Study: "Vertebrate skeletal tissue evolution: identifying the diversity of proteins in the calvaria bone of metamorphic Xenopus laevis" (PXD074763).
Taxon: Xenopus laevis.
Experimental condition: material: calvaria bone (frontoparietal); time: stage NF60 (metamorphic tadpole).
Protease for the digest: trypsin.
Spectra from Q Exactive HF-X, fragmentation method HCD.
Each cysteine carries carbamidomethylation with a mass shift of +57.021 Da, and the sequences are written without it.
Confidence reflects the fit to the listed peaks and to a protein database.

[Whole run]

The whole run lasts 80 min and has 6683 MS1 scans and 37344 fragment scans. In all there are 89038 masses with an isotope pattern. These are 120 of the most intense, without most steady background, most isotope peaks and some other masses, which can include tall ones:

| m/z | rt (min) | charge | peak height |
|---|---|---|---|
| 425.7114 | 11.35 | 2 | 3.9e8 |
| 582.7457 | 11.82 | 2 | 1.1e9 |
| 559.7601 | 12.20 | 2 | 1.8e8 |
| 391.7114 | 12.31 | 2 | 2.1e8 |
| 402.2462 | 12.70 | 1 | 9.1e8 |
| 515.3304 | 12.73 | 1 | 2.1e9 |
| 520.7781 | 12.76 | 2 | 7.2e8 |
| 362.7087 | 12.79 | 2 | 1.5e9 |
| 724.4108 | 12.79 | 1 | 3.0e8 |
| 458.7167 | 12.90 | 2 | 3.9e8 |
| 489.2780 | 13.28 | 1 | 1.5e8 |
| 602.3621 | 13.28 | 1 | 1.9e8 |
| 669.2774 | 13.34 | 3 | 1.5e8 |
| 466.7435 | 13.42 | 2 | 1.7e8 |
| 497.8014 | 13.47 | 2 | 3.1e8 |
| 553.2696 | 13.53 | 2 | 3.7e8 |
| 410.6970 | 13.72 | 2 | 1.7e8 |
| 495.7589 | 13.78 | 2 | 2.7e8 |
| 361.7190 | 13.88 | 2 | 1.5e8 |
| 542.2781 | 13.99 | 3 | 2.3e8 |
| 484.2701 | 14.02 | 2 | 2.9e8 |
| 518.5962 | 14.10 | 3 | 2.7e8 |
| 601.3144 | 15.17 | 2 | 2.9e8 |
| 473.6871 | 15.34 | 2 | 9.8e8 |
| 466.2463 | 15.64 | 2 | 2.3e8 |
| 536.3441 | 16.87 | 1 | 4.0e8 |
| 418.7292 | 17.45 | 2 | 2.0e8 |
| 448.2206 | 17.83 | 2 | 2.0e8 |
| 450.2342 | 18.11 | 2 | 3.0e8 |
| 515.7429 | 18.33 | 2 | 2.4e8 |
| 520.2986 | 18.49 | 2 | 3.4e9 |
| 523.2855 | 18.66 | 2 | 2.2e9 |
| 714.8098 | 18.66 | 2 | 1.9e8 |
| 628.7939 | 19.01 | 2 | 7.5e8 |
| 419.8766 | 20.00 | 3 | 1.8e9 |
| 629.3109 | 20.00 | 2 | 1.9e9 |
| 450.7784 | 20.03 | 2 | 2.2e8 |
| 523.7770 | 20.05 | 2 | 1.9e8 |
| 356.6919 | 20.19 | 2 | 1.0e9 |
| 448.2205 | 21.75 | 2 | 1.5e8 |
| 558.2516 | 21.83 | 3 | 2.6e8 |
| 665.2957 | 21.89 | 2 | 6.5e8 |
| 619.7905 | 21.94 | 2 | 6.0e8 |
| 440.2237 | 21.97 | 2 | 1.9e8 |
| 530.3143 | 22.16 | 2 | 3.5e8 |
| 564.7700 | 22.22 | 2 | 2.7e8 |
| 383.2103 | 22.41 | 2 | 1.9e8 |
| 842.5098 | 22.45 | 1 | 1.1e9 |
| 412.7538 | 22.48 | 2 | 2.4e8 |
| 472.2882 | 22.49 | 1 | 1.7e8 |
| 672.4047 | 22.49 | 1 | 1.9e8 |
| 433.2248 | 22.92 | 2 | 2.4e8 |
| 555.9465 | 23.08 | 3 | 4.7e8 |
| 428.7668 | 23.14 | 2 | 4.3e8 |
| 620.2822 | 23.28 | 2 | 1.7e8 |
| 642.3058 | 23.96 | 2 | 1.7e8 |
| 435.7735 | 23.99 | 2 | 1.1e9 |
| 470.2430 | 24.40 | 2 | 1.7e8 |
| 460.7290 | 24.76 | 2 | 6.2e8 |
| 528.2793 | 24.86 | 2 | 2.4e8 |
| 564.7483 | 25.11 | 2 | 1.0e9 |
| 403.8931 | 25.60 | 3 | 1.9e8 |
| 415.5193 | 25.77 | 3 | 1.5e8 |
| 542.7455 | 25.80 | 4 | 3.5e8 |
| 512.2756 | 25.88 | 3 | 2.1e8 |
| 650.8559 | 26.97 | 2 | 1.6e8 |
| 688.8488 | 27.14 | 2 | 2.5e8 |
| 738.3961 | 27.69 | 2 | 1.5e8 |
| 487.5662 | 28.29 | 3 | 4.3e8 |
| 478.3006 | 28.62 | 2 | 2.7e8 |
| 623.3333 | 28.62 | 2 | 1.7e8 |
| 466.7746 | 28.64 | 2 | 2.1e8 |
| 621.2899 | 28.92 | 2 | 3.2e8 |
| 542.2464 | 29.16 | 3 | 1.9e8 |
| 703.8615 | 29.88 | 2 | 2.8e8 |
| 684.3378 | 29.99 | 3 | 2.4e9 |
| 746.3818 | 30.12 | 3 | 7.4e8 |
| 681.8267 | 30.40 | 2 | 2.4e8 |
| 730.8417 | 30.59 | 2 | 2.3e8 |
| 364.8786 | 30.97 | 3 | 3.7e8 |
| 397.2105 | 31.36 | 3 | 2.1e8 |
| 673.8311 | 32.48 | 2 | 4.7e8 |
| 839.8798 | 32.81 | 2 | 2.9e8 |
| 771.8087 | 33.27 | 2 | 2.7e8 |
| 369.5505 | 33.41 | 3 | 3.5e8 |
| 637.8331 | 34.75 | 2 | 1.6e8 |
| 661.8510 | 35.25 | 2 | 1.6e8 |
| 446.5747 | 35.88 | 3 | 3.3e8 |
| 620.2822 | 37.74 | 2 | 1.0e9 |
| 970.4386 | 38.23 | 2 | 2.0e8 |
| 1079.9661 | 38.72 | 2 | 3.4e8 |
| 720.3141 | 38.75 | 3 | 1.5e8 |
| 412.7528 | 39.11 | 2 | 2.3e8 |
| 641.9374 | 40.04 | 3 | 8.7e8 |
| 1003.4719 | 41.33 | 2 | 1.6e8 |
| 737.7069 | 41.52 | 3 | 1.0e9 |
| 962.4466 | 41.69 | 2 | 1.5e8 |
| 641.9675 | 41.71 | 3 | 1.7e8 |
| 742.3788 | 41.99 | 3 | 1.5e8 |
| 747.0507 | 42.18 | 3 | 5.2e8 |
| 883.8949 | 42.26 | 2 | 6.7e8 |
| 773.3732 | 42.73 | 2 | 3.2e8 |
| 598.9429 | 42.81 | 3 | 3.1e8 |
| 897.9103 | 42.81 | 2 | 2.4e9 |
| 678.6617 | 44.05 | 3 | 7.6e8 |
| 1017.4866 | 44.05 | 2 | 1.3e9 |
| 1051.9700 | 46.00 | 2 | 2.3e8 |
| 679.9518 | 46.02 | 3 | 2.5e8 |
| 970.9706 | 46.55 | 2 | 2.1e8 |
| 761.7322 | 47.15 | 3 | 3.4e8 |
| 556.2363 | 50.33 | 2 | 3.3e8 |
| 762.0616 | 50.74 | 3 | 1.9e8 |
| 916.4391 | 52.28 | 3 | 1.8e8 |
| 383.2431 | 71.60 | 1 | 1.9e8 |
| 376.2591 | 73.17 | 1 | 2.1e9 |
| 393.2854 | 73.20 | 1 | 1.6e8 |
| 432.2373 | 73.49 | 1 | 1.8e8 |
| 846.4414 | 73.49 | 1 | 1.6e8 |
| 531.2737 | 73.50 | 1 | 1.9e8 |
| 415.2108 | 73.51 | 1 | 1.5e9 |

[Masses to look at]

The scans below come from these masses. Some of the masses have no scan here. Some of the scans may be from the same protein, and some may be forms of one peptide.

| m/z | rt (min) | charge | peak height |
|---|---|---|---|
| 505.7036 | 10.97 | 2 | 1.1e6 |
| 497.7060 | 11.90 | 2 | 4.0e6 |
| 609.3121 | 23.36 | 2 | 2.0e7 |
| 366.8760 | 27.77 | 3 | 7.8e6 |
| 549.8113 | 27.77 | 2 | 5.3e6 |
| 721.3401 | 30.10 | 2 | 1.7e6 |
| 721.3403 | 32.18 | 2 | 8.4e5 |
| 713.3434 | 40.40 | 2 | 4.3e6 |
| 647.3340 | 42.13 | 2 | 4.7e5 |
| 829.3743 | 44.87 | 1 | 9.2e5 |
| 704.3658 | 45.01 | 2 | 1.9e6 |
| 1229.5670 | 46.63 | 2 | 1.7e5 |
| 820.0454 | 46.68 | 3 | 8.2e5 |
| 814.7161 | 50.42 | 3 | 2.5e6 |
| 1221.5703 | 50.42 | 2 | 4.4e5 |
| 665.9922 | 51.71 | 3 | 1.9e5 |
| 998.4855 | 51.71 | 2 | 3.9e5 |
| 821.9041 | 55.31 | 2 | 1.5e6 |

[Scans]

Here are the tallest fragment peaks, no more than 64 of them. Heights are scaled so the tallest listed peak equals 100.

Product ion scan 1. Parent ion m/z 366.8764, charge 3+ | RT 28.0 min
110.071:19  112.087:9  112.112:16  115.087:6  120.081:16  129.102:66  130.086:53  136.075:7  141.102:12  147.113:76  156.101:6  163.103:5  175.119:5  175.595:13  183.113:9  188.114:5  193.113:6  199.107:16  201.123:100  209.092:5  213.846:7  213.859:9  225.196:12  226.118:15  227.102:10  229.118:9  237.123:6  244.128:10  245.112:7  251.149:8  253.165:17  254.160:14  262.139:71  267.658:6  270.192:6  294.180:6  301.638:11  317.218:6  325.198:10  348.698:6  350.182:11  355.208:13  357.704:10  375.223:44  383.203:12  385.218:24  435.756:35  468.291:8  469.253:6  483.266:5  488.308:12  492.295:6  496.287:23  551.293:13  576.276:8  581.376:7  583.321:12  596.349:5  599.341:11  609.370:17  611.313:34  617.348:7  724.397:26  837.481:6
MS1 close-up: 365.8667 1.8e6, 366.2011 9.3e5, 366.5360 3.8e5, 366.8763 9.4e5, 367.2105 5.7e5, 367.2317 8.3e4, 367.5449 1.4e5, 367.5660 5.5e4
Explained peaks: {"immonium R-NH3": 112.087, "y(1)-H2O+": 129.102, "y(1)-NH3+": 130.086, "y(1)+": 147.113, "y(3)++": 188.114, "b(3)++": 193.113, "int. PE-CO": 199.107, "a(2)+": 201.123, "int. PE-H2O": 209.092, "int. PE": 227.102, "b(2)+": 229.118, "y(2)-H2O+": 244.128, "y(2)-NH3+": 245.112, "int. RP": 254.160, "y(2)+": 262.139, "int. LR": 270.192, "y(6)-H2O++": 348.698, "y(6)++": 357.704, "y(3)+": 375.223, "int. RPE": 383.203, "b(3)+": 385.218, "y(7)++": 435.756, "y(4)+": 488.308, "y(8)++": 492.295, "int. LRPE": 496.287, "a(5)+": 583.321, "y(5)-H2O+": 599.341, "b(5)+": 611.313, "y(5)+": 617.348, "b(6)+": 724.397, "b(7)+": 837.481}
Top hit: DLRPELLDK - 99%

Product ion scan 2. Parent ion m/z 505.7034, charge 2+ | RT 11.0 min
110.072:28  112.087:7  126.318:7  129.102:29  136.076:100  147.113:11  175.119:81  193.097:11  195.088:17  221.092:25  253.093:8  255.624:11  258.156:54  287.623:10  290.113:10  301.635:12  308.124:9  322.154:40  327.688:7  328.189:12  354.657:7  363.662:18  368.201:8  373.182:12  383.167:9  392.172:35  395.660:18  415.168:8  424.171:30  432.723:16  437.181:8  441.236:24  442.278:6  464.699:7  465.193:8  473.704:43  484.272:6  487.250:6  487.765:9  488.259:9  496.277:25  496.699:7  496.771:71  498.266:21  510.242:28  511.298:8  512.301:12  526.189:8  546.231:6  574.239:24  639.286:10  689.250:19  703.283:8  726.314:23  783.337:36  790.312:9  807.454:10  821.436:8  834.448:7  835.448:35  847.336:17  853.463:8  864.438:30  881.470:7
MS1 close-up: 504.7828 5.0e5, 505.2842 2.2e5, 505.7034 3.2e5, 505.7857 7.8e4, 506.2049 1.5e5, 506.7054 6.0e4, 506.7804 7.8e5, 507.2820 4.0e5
Explained peaks: {"immonium H": 110.072, "immonium R-NH3": 112.087, "immonium Y": 136.076, "y(1)+": 175.119, "a(2)+": 193.097, "b(2)+": 221.092, "y(4)-CH4SO++": 255.624, "y(2)-CH4SO+": 258.156, "y(4)++": 287.623, "b(3)-H2O+": 290.113, "b(3)+": 308.124, "y(2)+": 322.154, "y(6)-CH4SO++": 363.662, "y(3)-CH4SO+": 373.182, "y(7)-CH4SO++": 392.172, "y(6)++": 395.660, "y(7)-H2O++": 415.168, "y(7)++": 424.171, "y(3)+": 437.181, "precursor-CH4SO++": 473.704, "precursor-H2O++": 496.699, "y(4)-CH4SO+": 510.242, "y(4)+": 574.239, "y(5)-CH4SO+": 639.286, "b(6)+": 689.250, "y(5)+": 703.283, "y(6)-CH4SO+": 726.314, "y(7)-CH4SO+": 783.337, "y(6)+": 790.312, "y(7)+": 847.336}
Top hit: YGSEHDM(ox)R - 99%

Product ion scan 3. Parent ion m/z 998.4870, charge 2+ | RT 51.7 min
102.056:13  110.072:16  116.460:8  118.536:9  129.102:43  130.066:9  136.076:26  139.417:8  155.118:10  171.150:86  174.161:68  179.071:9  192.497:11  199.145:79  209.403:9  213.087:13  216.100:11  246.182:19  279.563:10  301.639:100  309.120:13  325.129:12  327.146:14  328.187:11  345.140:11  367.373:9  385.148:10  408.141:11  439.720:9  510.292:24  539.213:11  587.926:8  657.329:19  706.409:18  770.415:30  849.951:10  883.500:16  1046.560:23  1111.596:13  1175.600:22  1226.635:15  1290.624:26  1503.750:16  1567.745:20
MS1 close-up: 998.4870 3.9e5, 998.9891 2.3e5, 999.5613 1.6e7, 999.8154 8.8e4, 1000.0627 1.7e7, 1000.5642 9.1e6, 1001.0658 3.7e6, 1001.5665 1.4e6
Explained peaks: {"immonium E": 102.056, "y(1)-H2O+": 129.102, "immonium Y": 136.076, "a(2)+": 171.150, "b(2)+": 199.145, "int. TN": 216.100, "y(2)+": 246.182, "b(3)+": 328.187, "int. ETN": 345.140, "int. YDE": 408.141, "y(4)+": 510.292, "y(5)+": 657.329, "y(6)+": 770.415, "y(7)+": 883.500, "y(8)+": 1046.560, "y(9)+": 1175.600, "y(10)-CH4SO+": 1226.635, "y(10)+": 1290.624, "y(12)+": 1567.745}
Top hit: VVETNYDEYILM(ox)YTVK - 99%

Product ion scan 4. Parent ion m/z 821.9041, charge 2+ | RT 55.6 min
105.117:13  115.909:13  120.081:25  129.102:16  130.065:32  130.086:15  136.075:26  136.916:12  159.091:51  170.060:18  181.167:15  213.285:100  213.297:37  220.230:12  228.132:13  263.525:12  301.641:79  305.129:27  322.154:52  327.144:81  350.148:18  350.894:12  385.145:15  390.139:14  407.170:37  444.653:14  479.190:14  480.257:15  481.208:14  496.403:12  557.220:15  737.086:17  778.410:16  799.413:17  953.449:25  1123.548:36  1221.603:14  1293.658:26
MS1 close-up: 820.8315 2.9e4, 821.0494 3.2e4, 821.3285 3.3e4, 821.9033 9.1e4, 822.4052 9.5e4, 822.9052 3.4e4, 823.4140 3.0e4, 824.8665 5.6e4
Explained peaks: {"immonium F": 120.081, "y(1)-H2O+": 129.102, "y(1)-NH3+": 130.086, "immonium Y": 136.075, "immonium W": 159.091, "int. GIG": 228.132, "a(2)+": 322.154, "b(2)+": 350.148, "b(3)+": 407.170, "y(3)+": 480.257, "y(8)+": 953.449, "y(10)+": 1123.548, "y(12)+": 1293.658}
Top hit: WYGIGLASNSNWFK - 90%

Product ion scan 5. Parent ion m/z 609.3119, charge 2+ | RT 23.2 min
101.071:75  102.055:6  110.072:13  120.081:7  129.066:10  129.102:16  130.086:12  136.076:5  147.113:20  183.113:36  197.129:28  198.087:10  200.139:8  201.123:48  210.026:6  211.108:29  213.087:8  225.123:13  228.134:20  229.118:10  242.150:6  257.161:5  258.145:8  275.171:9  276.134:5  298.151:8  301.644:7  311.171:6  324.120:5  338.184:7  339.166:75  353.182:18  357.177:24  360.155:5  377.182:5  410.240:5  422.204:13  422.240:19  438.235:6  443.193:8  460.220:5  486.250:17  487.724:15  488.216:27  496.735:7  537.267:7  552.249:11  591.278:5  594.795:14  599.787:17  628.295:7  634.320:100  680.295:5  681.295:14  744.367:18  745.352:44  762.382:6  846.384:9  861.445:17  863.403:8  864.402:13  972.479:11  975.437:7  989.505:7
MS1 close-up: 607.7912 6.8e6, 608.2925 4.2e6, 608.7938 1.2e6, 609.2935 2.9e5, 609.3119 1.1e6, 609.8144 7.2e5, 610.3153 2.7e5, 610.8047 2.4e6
Explained peaks: {"immonium Q": 101.071, "a(1)+": 102.055, "immonium F": 120.081, "y(1)-H2O+": 129.102, "y(1)-NH3+": 130.086, "y(1)+": 147.113, "int. VQ-CO": 200.139, "a(2)+": 201.123, "b(2)-H2O+": 211.108, "int. PD": 213.087, "int. VQ": 228.134, "b(2)+": 229.118, "y(2)-H2O+": 257.161, "y(2)-NH3+": 258.145, "y(2)+": 275.171, "int. FQ": 276.134, "b(3)-H2O+": 339.166, "b(3)+": 357.177, "int. PDF": 360.155, "y(3)+": 422.240, "b(4)-H2O+": 438.235, "y(8)-H2O++": 486.250, "int. QPDF": 488.216, "y(4)+": 537.267, "y(5)+": 634.320, "y(6)-H2O+": 744.367, "y(6)-NH3+": 745.352, "y(6)+": 762.382, "y(7)+": 861.445, "y(8)-NH3+": 972.479, "y(8)+": 989.505}
Top hit: EVQVQPDFQK - 99%

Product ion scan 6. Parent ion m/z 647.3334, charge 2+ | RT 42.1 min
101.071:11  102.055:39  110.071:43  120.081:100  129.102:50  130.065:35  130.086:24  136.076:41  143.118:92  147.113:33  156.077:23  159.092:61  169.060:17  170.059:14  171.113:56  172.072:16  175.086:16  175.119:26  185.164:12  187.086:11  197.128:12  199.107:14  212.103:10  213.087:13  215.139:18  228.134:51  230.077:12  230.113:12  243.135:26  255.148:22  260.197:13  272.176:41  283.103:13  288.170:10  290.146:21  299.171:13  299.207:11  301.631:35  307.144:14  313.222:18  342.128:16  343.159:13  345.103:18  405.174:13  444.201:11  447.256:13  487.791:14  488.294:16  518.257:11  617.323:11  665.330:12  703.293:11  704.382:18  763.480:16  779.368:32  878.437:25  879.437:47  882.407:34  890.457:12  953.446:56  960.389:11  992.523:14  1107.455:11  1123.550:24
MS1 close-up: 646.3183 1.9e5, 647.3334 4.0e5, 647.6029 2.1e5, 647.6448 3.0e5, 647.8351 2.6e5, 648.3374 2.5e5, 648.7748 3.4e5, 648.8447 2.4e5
Explained peaks: {"immonium F": 120.081, "y(1)-H2O+": 129.102, "y(1)-NH3+": 130.086, "a(2)+": 143.118, "y(1)+": 147.113, "immonium W": 159.092, "b(2)+": 171.113, "b(3)+": 228.134, "y(7)+": 882.407, "y(8)+": 953.446, "y(10)+": 1123.550}
Top hit: GIGLASNSNWFK - 80%

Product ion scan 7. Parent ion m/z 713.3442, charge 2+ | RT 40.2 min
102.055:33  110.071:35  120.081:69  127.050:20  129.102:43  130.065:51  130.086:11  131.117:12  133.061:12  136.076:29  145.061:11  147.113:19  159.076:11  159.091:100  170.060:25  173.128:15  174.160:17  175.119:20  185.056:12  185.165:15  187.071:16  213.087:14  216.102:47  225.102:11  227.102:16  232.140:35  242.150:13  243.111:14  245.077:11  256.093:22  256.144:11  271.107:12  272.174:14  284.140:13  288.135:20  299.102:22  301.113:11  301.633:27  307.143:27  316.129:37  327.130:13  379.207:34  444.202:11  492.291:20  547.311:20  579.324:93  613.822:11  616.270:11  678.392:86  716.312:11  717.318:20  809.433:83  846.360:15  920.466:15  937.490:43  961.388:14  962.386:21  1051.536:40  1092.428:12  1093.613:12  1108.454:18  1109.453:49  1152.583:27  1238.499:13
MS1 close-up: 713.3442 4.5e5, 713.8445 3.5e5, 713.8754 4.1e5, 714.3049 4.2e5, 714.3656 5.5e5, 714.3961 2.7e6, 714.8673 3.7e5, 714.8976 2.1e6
Explained peaks: {"immonium E": 102.055, "immonium F": 120.081, "b(2)-H2O+": 127.050, "b(2)+": 145.061, "y(1)+": 175.119, "y(2)+": 232.140, "b(3)-H2O+": 256.093, "y(3)+": 379.207, "y(4)+": 492.291, "y(5)+": 579.324, "y(6)+": 678.392, "y(7)+": 809.433, "y(8)-NH3+": 920.466, "y(8)+": 937.490, "y(9)+": 1051.536, "y(10)+": 1152.583}
Top hit: GSETNQMVSLFGR - 99%

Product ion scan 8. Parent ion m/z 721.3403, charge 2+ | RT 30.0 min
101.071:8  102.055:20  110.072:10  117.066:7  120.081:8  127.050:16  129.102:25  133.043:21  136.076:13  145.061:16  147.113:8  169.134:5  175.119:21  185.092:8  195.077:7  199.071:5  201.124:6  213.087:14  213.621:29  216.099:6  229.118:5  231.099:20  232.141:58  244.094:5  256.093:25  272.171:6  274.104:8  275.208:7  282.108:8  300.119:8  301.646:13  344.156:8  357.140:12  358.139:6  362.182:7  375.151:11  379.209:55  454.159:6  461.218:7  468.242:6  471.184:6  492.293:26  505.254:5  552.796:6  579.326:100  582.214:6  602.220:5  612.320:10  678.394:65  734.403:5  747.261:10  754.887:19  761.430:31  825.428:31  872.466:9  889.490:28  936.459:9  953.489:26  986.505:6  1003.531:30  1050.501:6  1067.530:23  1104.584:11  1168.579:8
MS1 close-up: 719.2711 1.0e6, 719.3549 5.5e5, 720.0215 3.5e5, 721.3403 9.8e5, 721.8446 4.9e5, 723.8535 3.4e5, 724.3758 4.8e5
Compared with scan 7, this peptide measures about 15.99 Da heavier. The peaks in common include scan 7's b(2)+, y(1)+, y(2)+, y(3)+, y(4)+, y(5)+ and y(6)+. Moved by the same mass: that scan's y(7)+ to 825.428, y(8)+ to 953.489, y(9)+ to 1067.530, y(10)+ to 1168.579.
Explained peaks: {"immonium Q": 101.071, "immonium E": 102.055, "a(2)+": 117.066, "immonium F": 120.081, "b(2)-H2O+": 127.050, "b(2)+": 145.061, "y(1)+": 175.119, "int. SL": 201.124, "int. ET-H2O": 213.087, "int. TN": 216.099, "int. ET": 231.099, "y(2)+": 232.141, "b(3)-H2O+": 256.093, "b(3)+": 274.104, "int. TNQ": 344.156, "b(4)-H2O+": 357.140, "y(3)-NH3+": 362.182, "b(4)+": 375.151, "y(3)+": 379.209, "y(8)-H2O++": 468.242, "b(5)-H2O+": 471.184, "y(4)+": 492.293, "y(5)+": 579.326, "y(6)+": 678.394, "b(7)-NH3+": 747.261, "y(7)-CH4SO+": 761.430, "y(7)+": 825.428, "y(8)-CH4SO+": 889.490, "y(8)-NH3+": 936.459, "y(8)+": 953.489, "y(9)-CH4SO+": 1003.531, "y(9)-NH3+": 1050.501, "y(9)+": 1067.530, "y(10)-CH4SO+": 1104.584, "y(10)+": 1168.579}
Top hit: GSETNQM(ox)VSLFGR - 99%

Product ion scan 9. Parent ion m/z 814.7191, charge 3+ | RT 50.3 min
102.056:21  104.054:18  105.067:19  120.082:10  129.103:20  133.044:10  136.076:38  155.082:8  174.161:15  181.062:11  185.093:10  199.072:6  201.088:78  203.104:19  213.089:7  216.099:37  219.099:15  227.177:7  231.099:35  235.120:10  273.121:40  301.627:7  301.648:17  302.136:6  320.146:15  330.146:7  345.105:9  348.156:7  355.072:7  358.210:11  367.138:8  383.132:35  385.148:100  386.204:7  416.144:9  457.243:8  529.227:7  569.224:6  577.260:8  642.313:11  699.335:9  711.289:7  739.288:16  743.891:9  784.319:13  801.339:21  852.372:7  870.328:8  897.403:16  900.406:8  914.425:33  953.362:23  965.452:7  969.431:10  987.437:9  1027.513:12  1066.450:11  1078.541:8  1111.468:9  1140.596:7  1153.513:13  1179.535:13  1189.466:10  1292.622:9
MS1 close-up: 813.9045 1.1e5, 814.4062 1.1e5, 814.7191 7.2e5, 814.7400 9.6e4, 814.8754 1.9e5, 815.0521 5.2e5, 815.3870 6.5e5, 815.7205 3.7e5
Explained peaks: {"immonium E": 102.056, "immonium M": 104.054, "immonium C(cam)": 133.044, "b(2)-NH3+": 199.072, "y(2)-H2O+": 201.088, "b(2)+": 216.099, "y(2)+": 219.099, "b(3)+": 273.121, "y(3)-H2O+": 302.136, "y(3)+": 320.146, "int. DDN": 345.105, "a(4)+": 358.210, "b(4)+": 386.204, "int. ADDN": 416.144, "b(5)+": 457.243, "y(6)+": 739.288, "b(8)-NH3+": 784.319, "b(8)+": 801.339, "b(9)-NH3+": 897.403, "b(9)+": 914.425, "b(10)+": 1027.513, "b(11)+": 1140.596, "y(10)+": 1189.466}
Top hit: SQGLADDNIIILPHTDQCMTEA - 90%

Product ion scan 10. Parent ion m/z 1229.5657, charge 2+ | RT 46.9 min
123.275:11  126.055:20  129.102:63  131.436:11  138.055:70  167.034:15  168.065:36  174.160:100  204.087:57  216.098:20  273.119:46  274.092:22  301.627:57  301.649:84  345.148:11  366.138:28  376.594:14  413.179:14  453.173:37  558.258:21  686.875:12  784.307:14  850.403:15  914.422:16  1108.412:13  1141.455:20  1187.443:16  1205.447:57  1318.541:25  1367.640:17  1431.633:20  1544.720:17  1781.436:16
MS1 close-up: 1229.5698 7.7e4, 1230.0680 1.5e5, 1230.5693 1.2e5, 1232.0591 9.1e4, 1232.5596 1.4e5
Against scan 9, the neutral mass is about 15.98 Da heavier. The peaks in common include that scan's b(2)+, b(3)+ and b(9)+. Shifted by that mass: scan 9's y(10)+ to 1205.447.
Explained peaks: {"b(2)+": 216.098, "b(3)+": 273.119, "b(8)-NH3+": 784.307, "b(9)+": 914.422, "y(9)+": 1108.412, "y(10)-CH4SO+": 1141.455, "y(10)-H2O+": 1187.443, "y(10)+": 1205.447, "y(11)+": 1318.541, "y(12)+": 1431.633, "y(13)+": 1544.720}
Top hit: SQGLADDNIIILPHTDQCM(ox)TEA - 90%

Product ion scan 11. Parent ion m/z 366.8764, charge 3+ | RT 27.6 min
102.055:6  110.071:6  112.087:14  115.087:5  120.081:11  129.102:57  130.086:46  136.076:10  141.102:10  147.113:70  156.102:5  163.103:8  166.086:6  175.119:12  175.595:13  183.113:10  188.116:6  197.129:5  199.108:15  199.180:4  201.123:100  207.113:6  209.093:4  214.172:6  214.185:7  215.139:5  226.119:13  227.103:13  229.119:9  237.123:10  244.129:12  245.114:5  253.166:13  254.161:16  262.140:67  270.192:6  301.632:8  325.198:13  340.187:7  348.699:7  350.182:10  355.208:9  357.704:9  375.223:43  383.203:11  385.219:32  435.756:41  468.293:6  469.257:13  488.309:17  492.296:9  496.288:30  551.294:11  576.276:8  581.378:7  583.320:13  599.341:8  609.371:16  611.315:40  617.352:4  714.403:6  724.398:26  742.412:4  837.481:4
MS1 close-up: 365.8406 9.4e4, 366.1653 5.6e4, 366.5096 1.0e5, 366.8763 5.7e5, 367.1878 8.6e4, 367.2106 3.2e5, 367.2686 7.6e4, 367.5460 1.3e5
Same precursor as scan 1 and at about the same time. The peaks in common include scan 1's y(2)+, y(3)+, y(3)++, y(4)+, y(5)+, y(6)++, y(7)++ and y(8)++.
Explained peaks: {"immonium E": 102.055, "immonium R-NH3": 112.087, "y(1)-H2O+": 129.102, "y(1)-NH3+": 130.086, "y(1)+": 147.113, "y(3)++": 188.116, "int. PE-CO": 199.108, "a(2)+": 201.123, "int. PE-H2O": 209.093, "int. PE": 227.103, "b(2)+": 229.119, "y(2)-H2O+": 244.129, "y(2)-NH3+": 245.114, "int. RP": 254.161, "y(2)+": 262.140, "int. LR": 270.192, "int. PEL": 340.187, "y(6)-H2O++": 348.699, "y(6)++": 357.704, "y(3)+": 375.223, "int. RPE": 383.203, "b(3)+": 385.219, "y(7)++": 435.756, "y(4)+": 488.309, "y(8)++": 492.296, "int. LRPE": 496.288, "a(5)+": 583.320, "y(5)-H2O+": 599.341, "b(5)+": 611.315, "y(5)+": 617.352, "y(6)+": 714.403, "b(6)+": 724.398, "b(7)+": 837.481}
Top hit: DLRPELLDK - 99%

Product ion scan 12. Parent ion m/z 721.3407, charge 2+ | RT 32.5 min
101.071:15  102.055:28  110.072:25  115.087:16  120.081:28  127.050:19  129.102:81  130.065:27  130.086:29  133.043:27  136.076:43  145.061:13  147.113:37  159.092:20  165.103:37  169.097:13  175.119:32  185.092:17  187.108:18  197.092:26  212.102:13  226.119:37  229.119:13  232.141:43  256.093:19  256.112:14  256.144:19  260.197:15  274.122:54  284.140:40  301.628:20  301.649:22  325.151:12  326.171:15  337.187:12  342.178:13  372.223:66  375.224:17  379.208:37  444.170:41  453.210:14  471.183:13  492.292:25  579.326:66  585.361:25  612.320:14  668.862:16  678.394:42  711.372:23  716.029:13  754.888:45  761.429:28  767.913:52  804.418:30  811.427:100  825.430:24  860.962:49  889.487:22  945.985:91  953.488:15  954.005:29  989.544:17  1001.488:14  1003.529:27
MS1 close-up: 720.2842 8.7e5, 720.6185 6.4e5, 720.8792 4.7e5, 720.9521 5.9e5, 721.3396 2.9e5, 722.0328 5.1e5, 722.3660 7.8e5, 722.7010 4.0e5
The same precursor as scan 8, but 2 min later. Shared peaks include that scan's y(1)+, y(2)+, y(3)+, y(4)+, y(5)+, y(6)+, y(7)+ and y(8)+.
Explained peaks: {"immonium Q": 101.071, "immonium E": 102.055, "immonium F": 120.081, "b(2)-H2O+": 127.050, "b(2)+": 145.061, "y(1)+": 175.119, "y(2)+": 232.141, "b(3)-H2O+": 256.093, "y(3)+": 379.208, "b(5)-H2O+": 471.183, "y(4)+": 492.292, "y(5)+": 579.326, "y(6)+": 678.394, "y(7)-CH4SO+": 761.429, "y(7)+": 825.430, "y(8)-CH4SO+": 889.487, "y(8)+": 953.488, "y(9)-CH4SO+": 1003.529}
Top hit: GSETNQM(ox)VSLFGR - 99%

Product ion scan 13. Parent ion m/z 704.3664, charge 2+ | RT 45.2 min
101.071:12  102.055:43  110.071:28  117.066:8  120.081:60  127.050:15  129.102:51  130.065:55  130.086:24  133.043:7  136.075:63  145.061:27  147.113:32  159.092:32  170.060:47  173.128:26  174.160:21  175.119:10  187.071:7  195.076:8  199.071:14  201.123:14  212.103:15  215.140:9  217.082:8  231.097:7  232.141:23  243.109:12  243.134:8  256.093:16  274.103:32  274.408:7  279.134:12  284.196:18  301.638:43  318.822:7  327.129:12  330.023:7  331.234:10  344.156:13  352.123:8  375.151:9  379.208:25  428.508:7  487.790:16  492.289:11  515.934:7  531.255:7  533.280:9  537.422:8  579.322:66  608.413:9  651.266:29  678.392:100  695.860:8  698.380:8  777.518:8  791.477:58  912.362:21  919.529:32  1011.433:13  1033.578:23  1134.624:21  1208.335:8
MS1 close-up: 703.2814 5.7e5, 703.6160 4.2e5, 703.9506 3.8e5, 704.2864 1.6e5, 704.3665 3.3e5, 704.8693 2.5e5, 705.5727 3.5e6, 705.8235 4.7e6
Explained peaks: {"immonium Q": 101.071, "immonium E": 102.055, "a(2)+": 117.066, "immonium F": 120.081, "b(2)-H2O+": 127.050, "b(2)+": 145.061, "y(1)+": 175.119, "y(2)+": 232.141, "b(3)-H2O+": 256.093, "b(3)+": 274.103, "int. TNQ": 344.156, "b(4)+": 375.151, "y(3)+": 379.208, "y(4)+": 492.289, "y(5)+": 579.322, "y(6)+": 678.392, "y(7)+": 791.477, "y(8)+": 919.529, "y(9)+": 1033.578, "y(10)+": 1134.624}
Top hit: GSETNQIVSLFGR - 99%

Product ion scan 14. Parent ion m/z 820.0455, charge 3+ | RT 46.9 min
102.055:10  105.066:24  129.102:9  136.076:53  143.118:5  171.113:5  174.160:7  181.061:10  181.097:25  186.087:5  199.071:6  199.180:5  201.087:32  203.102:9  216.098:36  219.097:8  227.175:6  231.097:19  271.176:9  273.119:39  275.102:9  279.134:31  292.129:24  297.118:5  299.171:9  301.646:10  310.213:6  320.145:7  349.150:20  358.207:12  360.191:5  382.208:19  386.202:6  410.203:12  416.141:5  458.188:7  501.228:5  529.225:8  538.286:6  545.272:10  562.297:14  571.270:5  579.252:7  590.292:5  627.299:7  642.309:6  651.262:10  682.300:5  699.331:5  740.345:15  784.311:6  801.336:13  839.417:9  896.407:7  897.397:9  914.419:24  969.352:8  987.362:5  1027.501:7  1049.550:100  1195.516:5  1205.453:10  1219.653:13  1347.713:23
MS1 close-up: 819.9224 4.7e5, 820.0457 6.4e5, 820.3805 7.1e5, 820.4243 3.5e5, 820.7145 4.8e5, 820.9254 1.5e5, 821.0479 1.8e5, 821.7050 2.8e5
The same neutral mass as scan 10, in a different charge state and at about the same time. Recurring here: that scan's b(2)+, b(3)+, b(9)+ and y(10)+.
Explained peaks: {"immonium E": 102.055, "b(2)-NH3+": 199.071, "y(2)-H2O+": 201.087, "b(2)+": 216.098, "y(2)+": 219.097, "b(3)+": 273.119, "int. QGL": 299.171, "y(3)+": 320.145, "a(4)+": 358.207, "b(4)+": 386.202, "int. ADDN": 416.141, "int. DDNI": 458.188, "int. PHTDQ": 579.252, "y(11)-NH3++": 651.262, "b(8)-NH3+": 784.311, "b(8)+": 801.336, "b(9)-H2O+": 896.407, "b(9)-NH3+": 897.397, "b(9)+": 914.419, "b(10)+": 1027.501, "y(10)+": 1205.453}
Top hit: SQGLADDNIIILPHTDQCM(ox)TEA - 90%

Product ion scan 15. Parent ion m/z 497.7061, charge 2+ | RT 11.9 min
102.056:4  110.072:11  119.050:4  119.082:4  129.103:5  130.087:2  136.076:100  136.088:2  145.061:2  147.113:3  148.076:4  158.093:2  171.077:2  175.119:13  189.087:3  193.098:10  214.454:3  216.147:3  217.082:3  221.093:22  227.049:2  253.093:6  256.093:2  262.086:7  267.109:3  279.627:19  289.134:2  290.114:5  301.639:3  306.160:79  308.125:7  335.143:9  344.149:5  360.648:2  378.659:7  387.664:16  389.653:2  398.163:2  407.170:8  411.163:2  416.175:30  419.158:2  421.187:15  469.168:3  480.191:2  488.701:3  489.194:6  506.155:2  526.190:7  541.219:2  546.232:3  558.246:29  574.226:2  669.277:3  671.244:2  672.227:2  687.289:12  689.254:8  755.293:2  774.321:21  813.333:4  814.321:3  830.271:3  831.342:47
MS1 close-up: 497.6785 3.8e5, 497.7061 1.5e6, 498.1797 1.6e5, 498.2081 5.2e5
Against scan 2, this peptide measures about 15.99 Da lighter. Shared peaks include scan 2's b(2)+, b(3)+, b(6)+ and y(1)+. Shifted by that mass, divided by the ion's charge: that scan's y(2)+ to 306.160, y(3)+ to 421.187, y(4)+ to 558.246, y(4)++ to 279.627, y(5)+ to 687.289.
Explained peaks: {"immonium E": 102.056, "immonium H": 110.072, "immonium Y": 136.076, "int. GS": 145.061, "y(1)-NH3+": 158.093, "y(1)+": 175.119, "int. SE-CO": 189.087, "a(2)+": 193.098, "int. SE": 217.082, "b(2)+": 221.093, "int. HD": 253.093, "int. EH": 267.109, "y(4)++": 279.627, "y(2)-NH3+": 289.134, "b(3)-H2O+": 290.114, "y(2)+": 306.160, "b(3)+": 308.125, "y(5)-H2O++": 335.143, "y(5)++": 344.149, "y(6)-H2O++": 378.659, "y(6)++": 387.664, "y(7)-H2O++": 407.170, "int. GSEH": 411.163, "y(7)++": 416.175, "b(4)-H2O+": 419.158, "y(3)+": 421.187, "int. SEHD": 469.168, "precursor-H2O++": 488.701, "precursor-NH3++": 489.194, "y(4)-NH3+": 541.219, "a(5)+": 546.232, "y(4)+": 558.246, "b(5)+": 574.226, "y(5)-H2O+": 669.277, "b(6)-H2O+": 671.244, "y(5)+": 687.289, "b(6)+": 689.254, "y(6)+": 774.321, "y(7)-H2O+": 813.333, "y(7)-NH3+": 814.321, "y(7)+": 831.342}
Top hit: YGSEHDMR - 99%

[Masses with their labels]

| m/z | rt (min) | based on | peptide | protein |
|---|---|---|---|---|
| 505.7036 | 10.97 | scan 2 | YGSEHDM(ox)R | cpl-1 |
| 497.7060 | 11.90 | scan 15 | YGSEHDMR | cpl-1 |
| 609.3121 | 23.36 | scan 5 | EVQVQPDFQK | cpl-1 |
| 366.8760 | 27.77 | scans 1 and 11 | DLRPELLDK | cpl-1 |
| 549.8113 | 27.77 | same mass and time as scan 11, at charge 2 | DLRPELLDK | cpl-1 |
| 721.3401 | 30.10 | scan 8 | GSETNQM(ox)VSLFGR | a variant or close relative of cpl-1 |
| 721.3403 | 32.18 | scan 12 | GSETNQM(ox)VSLFGR | a variant or close relative of cpl-1 |
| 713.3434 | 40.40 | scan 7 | GSETNQMVSLFGR | a variant or close relative of cpl-1 |
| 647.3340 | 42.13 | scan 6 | GIGLASNSNWFK (uncertain) | cpl-1, if the peptide is right |
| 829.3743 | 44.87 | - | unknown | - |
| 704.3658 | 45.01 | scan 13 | GSETNQIVSLFGR | cpl-1 |
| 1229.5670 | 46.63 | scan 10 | SQGLADDNIIILPHTDQCM(ox)TEA | cpl-1 |
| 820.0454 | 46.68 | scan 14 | SQGLADDNIIILPHTDQCM(ox)TEA | cpl-1 |
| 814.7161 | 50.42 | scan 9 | SQGLADDNIIILPHTDQCMTEA | cpl-1 |
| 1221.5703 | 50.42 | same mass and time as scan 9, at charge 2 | SQGLADDNIIILPHTDQCMTEA | cpl-1 |
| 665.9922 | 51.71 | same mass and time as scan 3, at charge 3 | VVETNYDEYILM(ox)YTVK | cpl-1 |
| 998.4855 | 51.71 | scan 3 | VVETNYDEYILM(ox)YTVK | cpl-1 |
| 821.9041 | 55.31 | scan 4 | WYGIGLASNSNWFK | cpl-1 |

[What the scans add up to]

- Scans 1, 2, 3, 4, 5, 7, 8, 9, 10, 11, 12, 13, 14 and 15: 8 peptides of Cpl-1 protein (cpl-1, Q92136) or of its close relatives. Scan 6 may belong here too.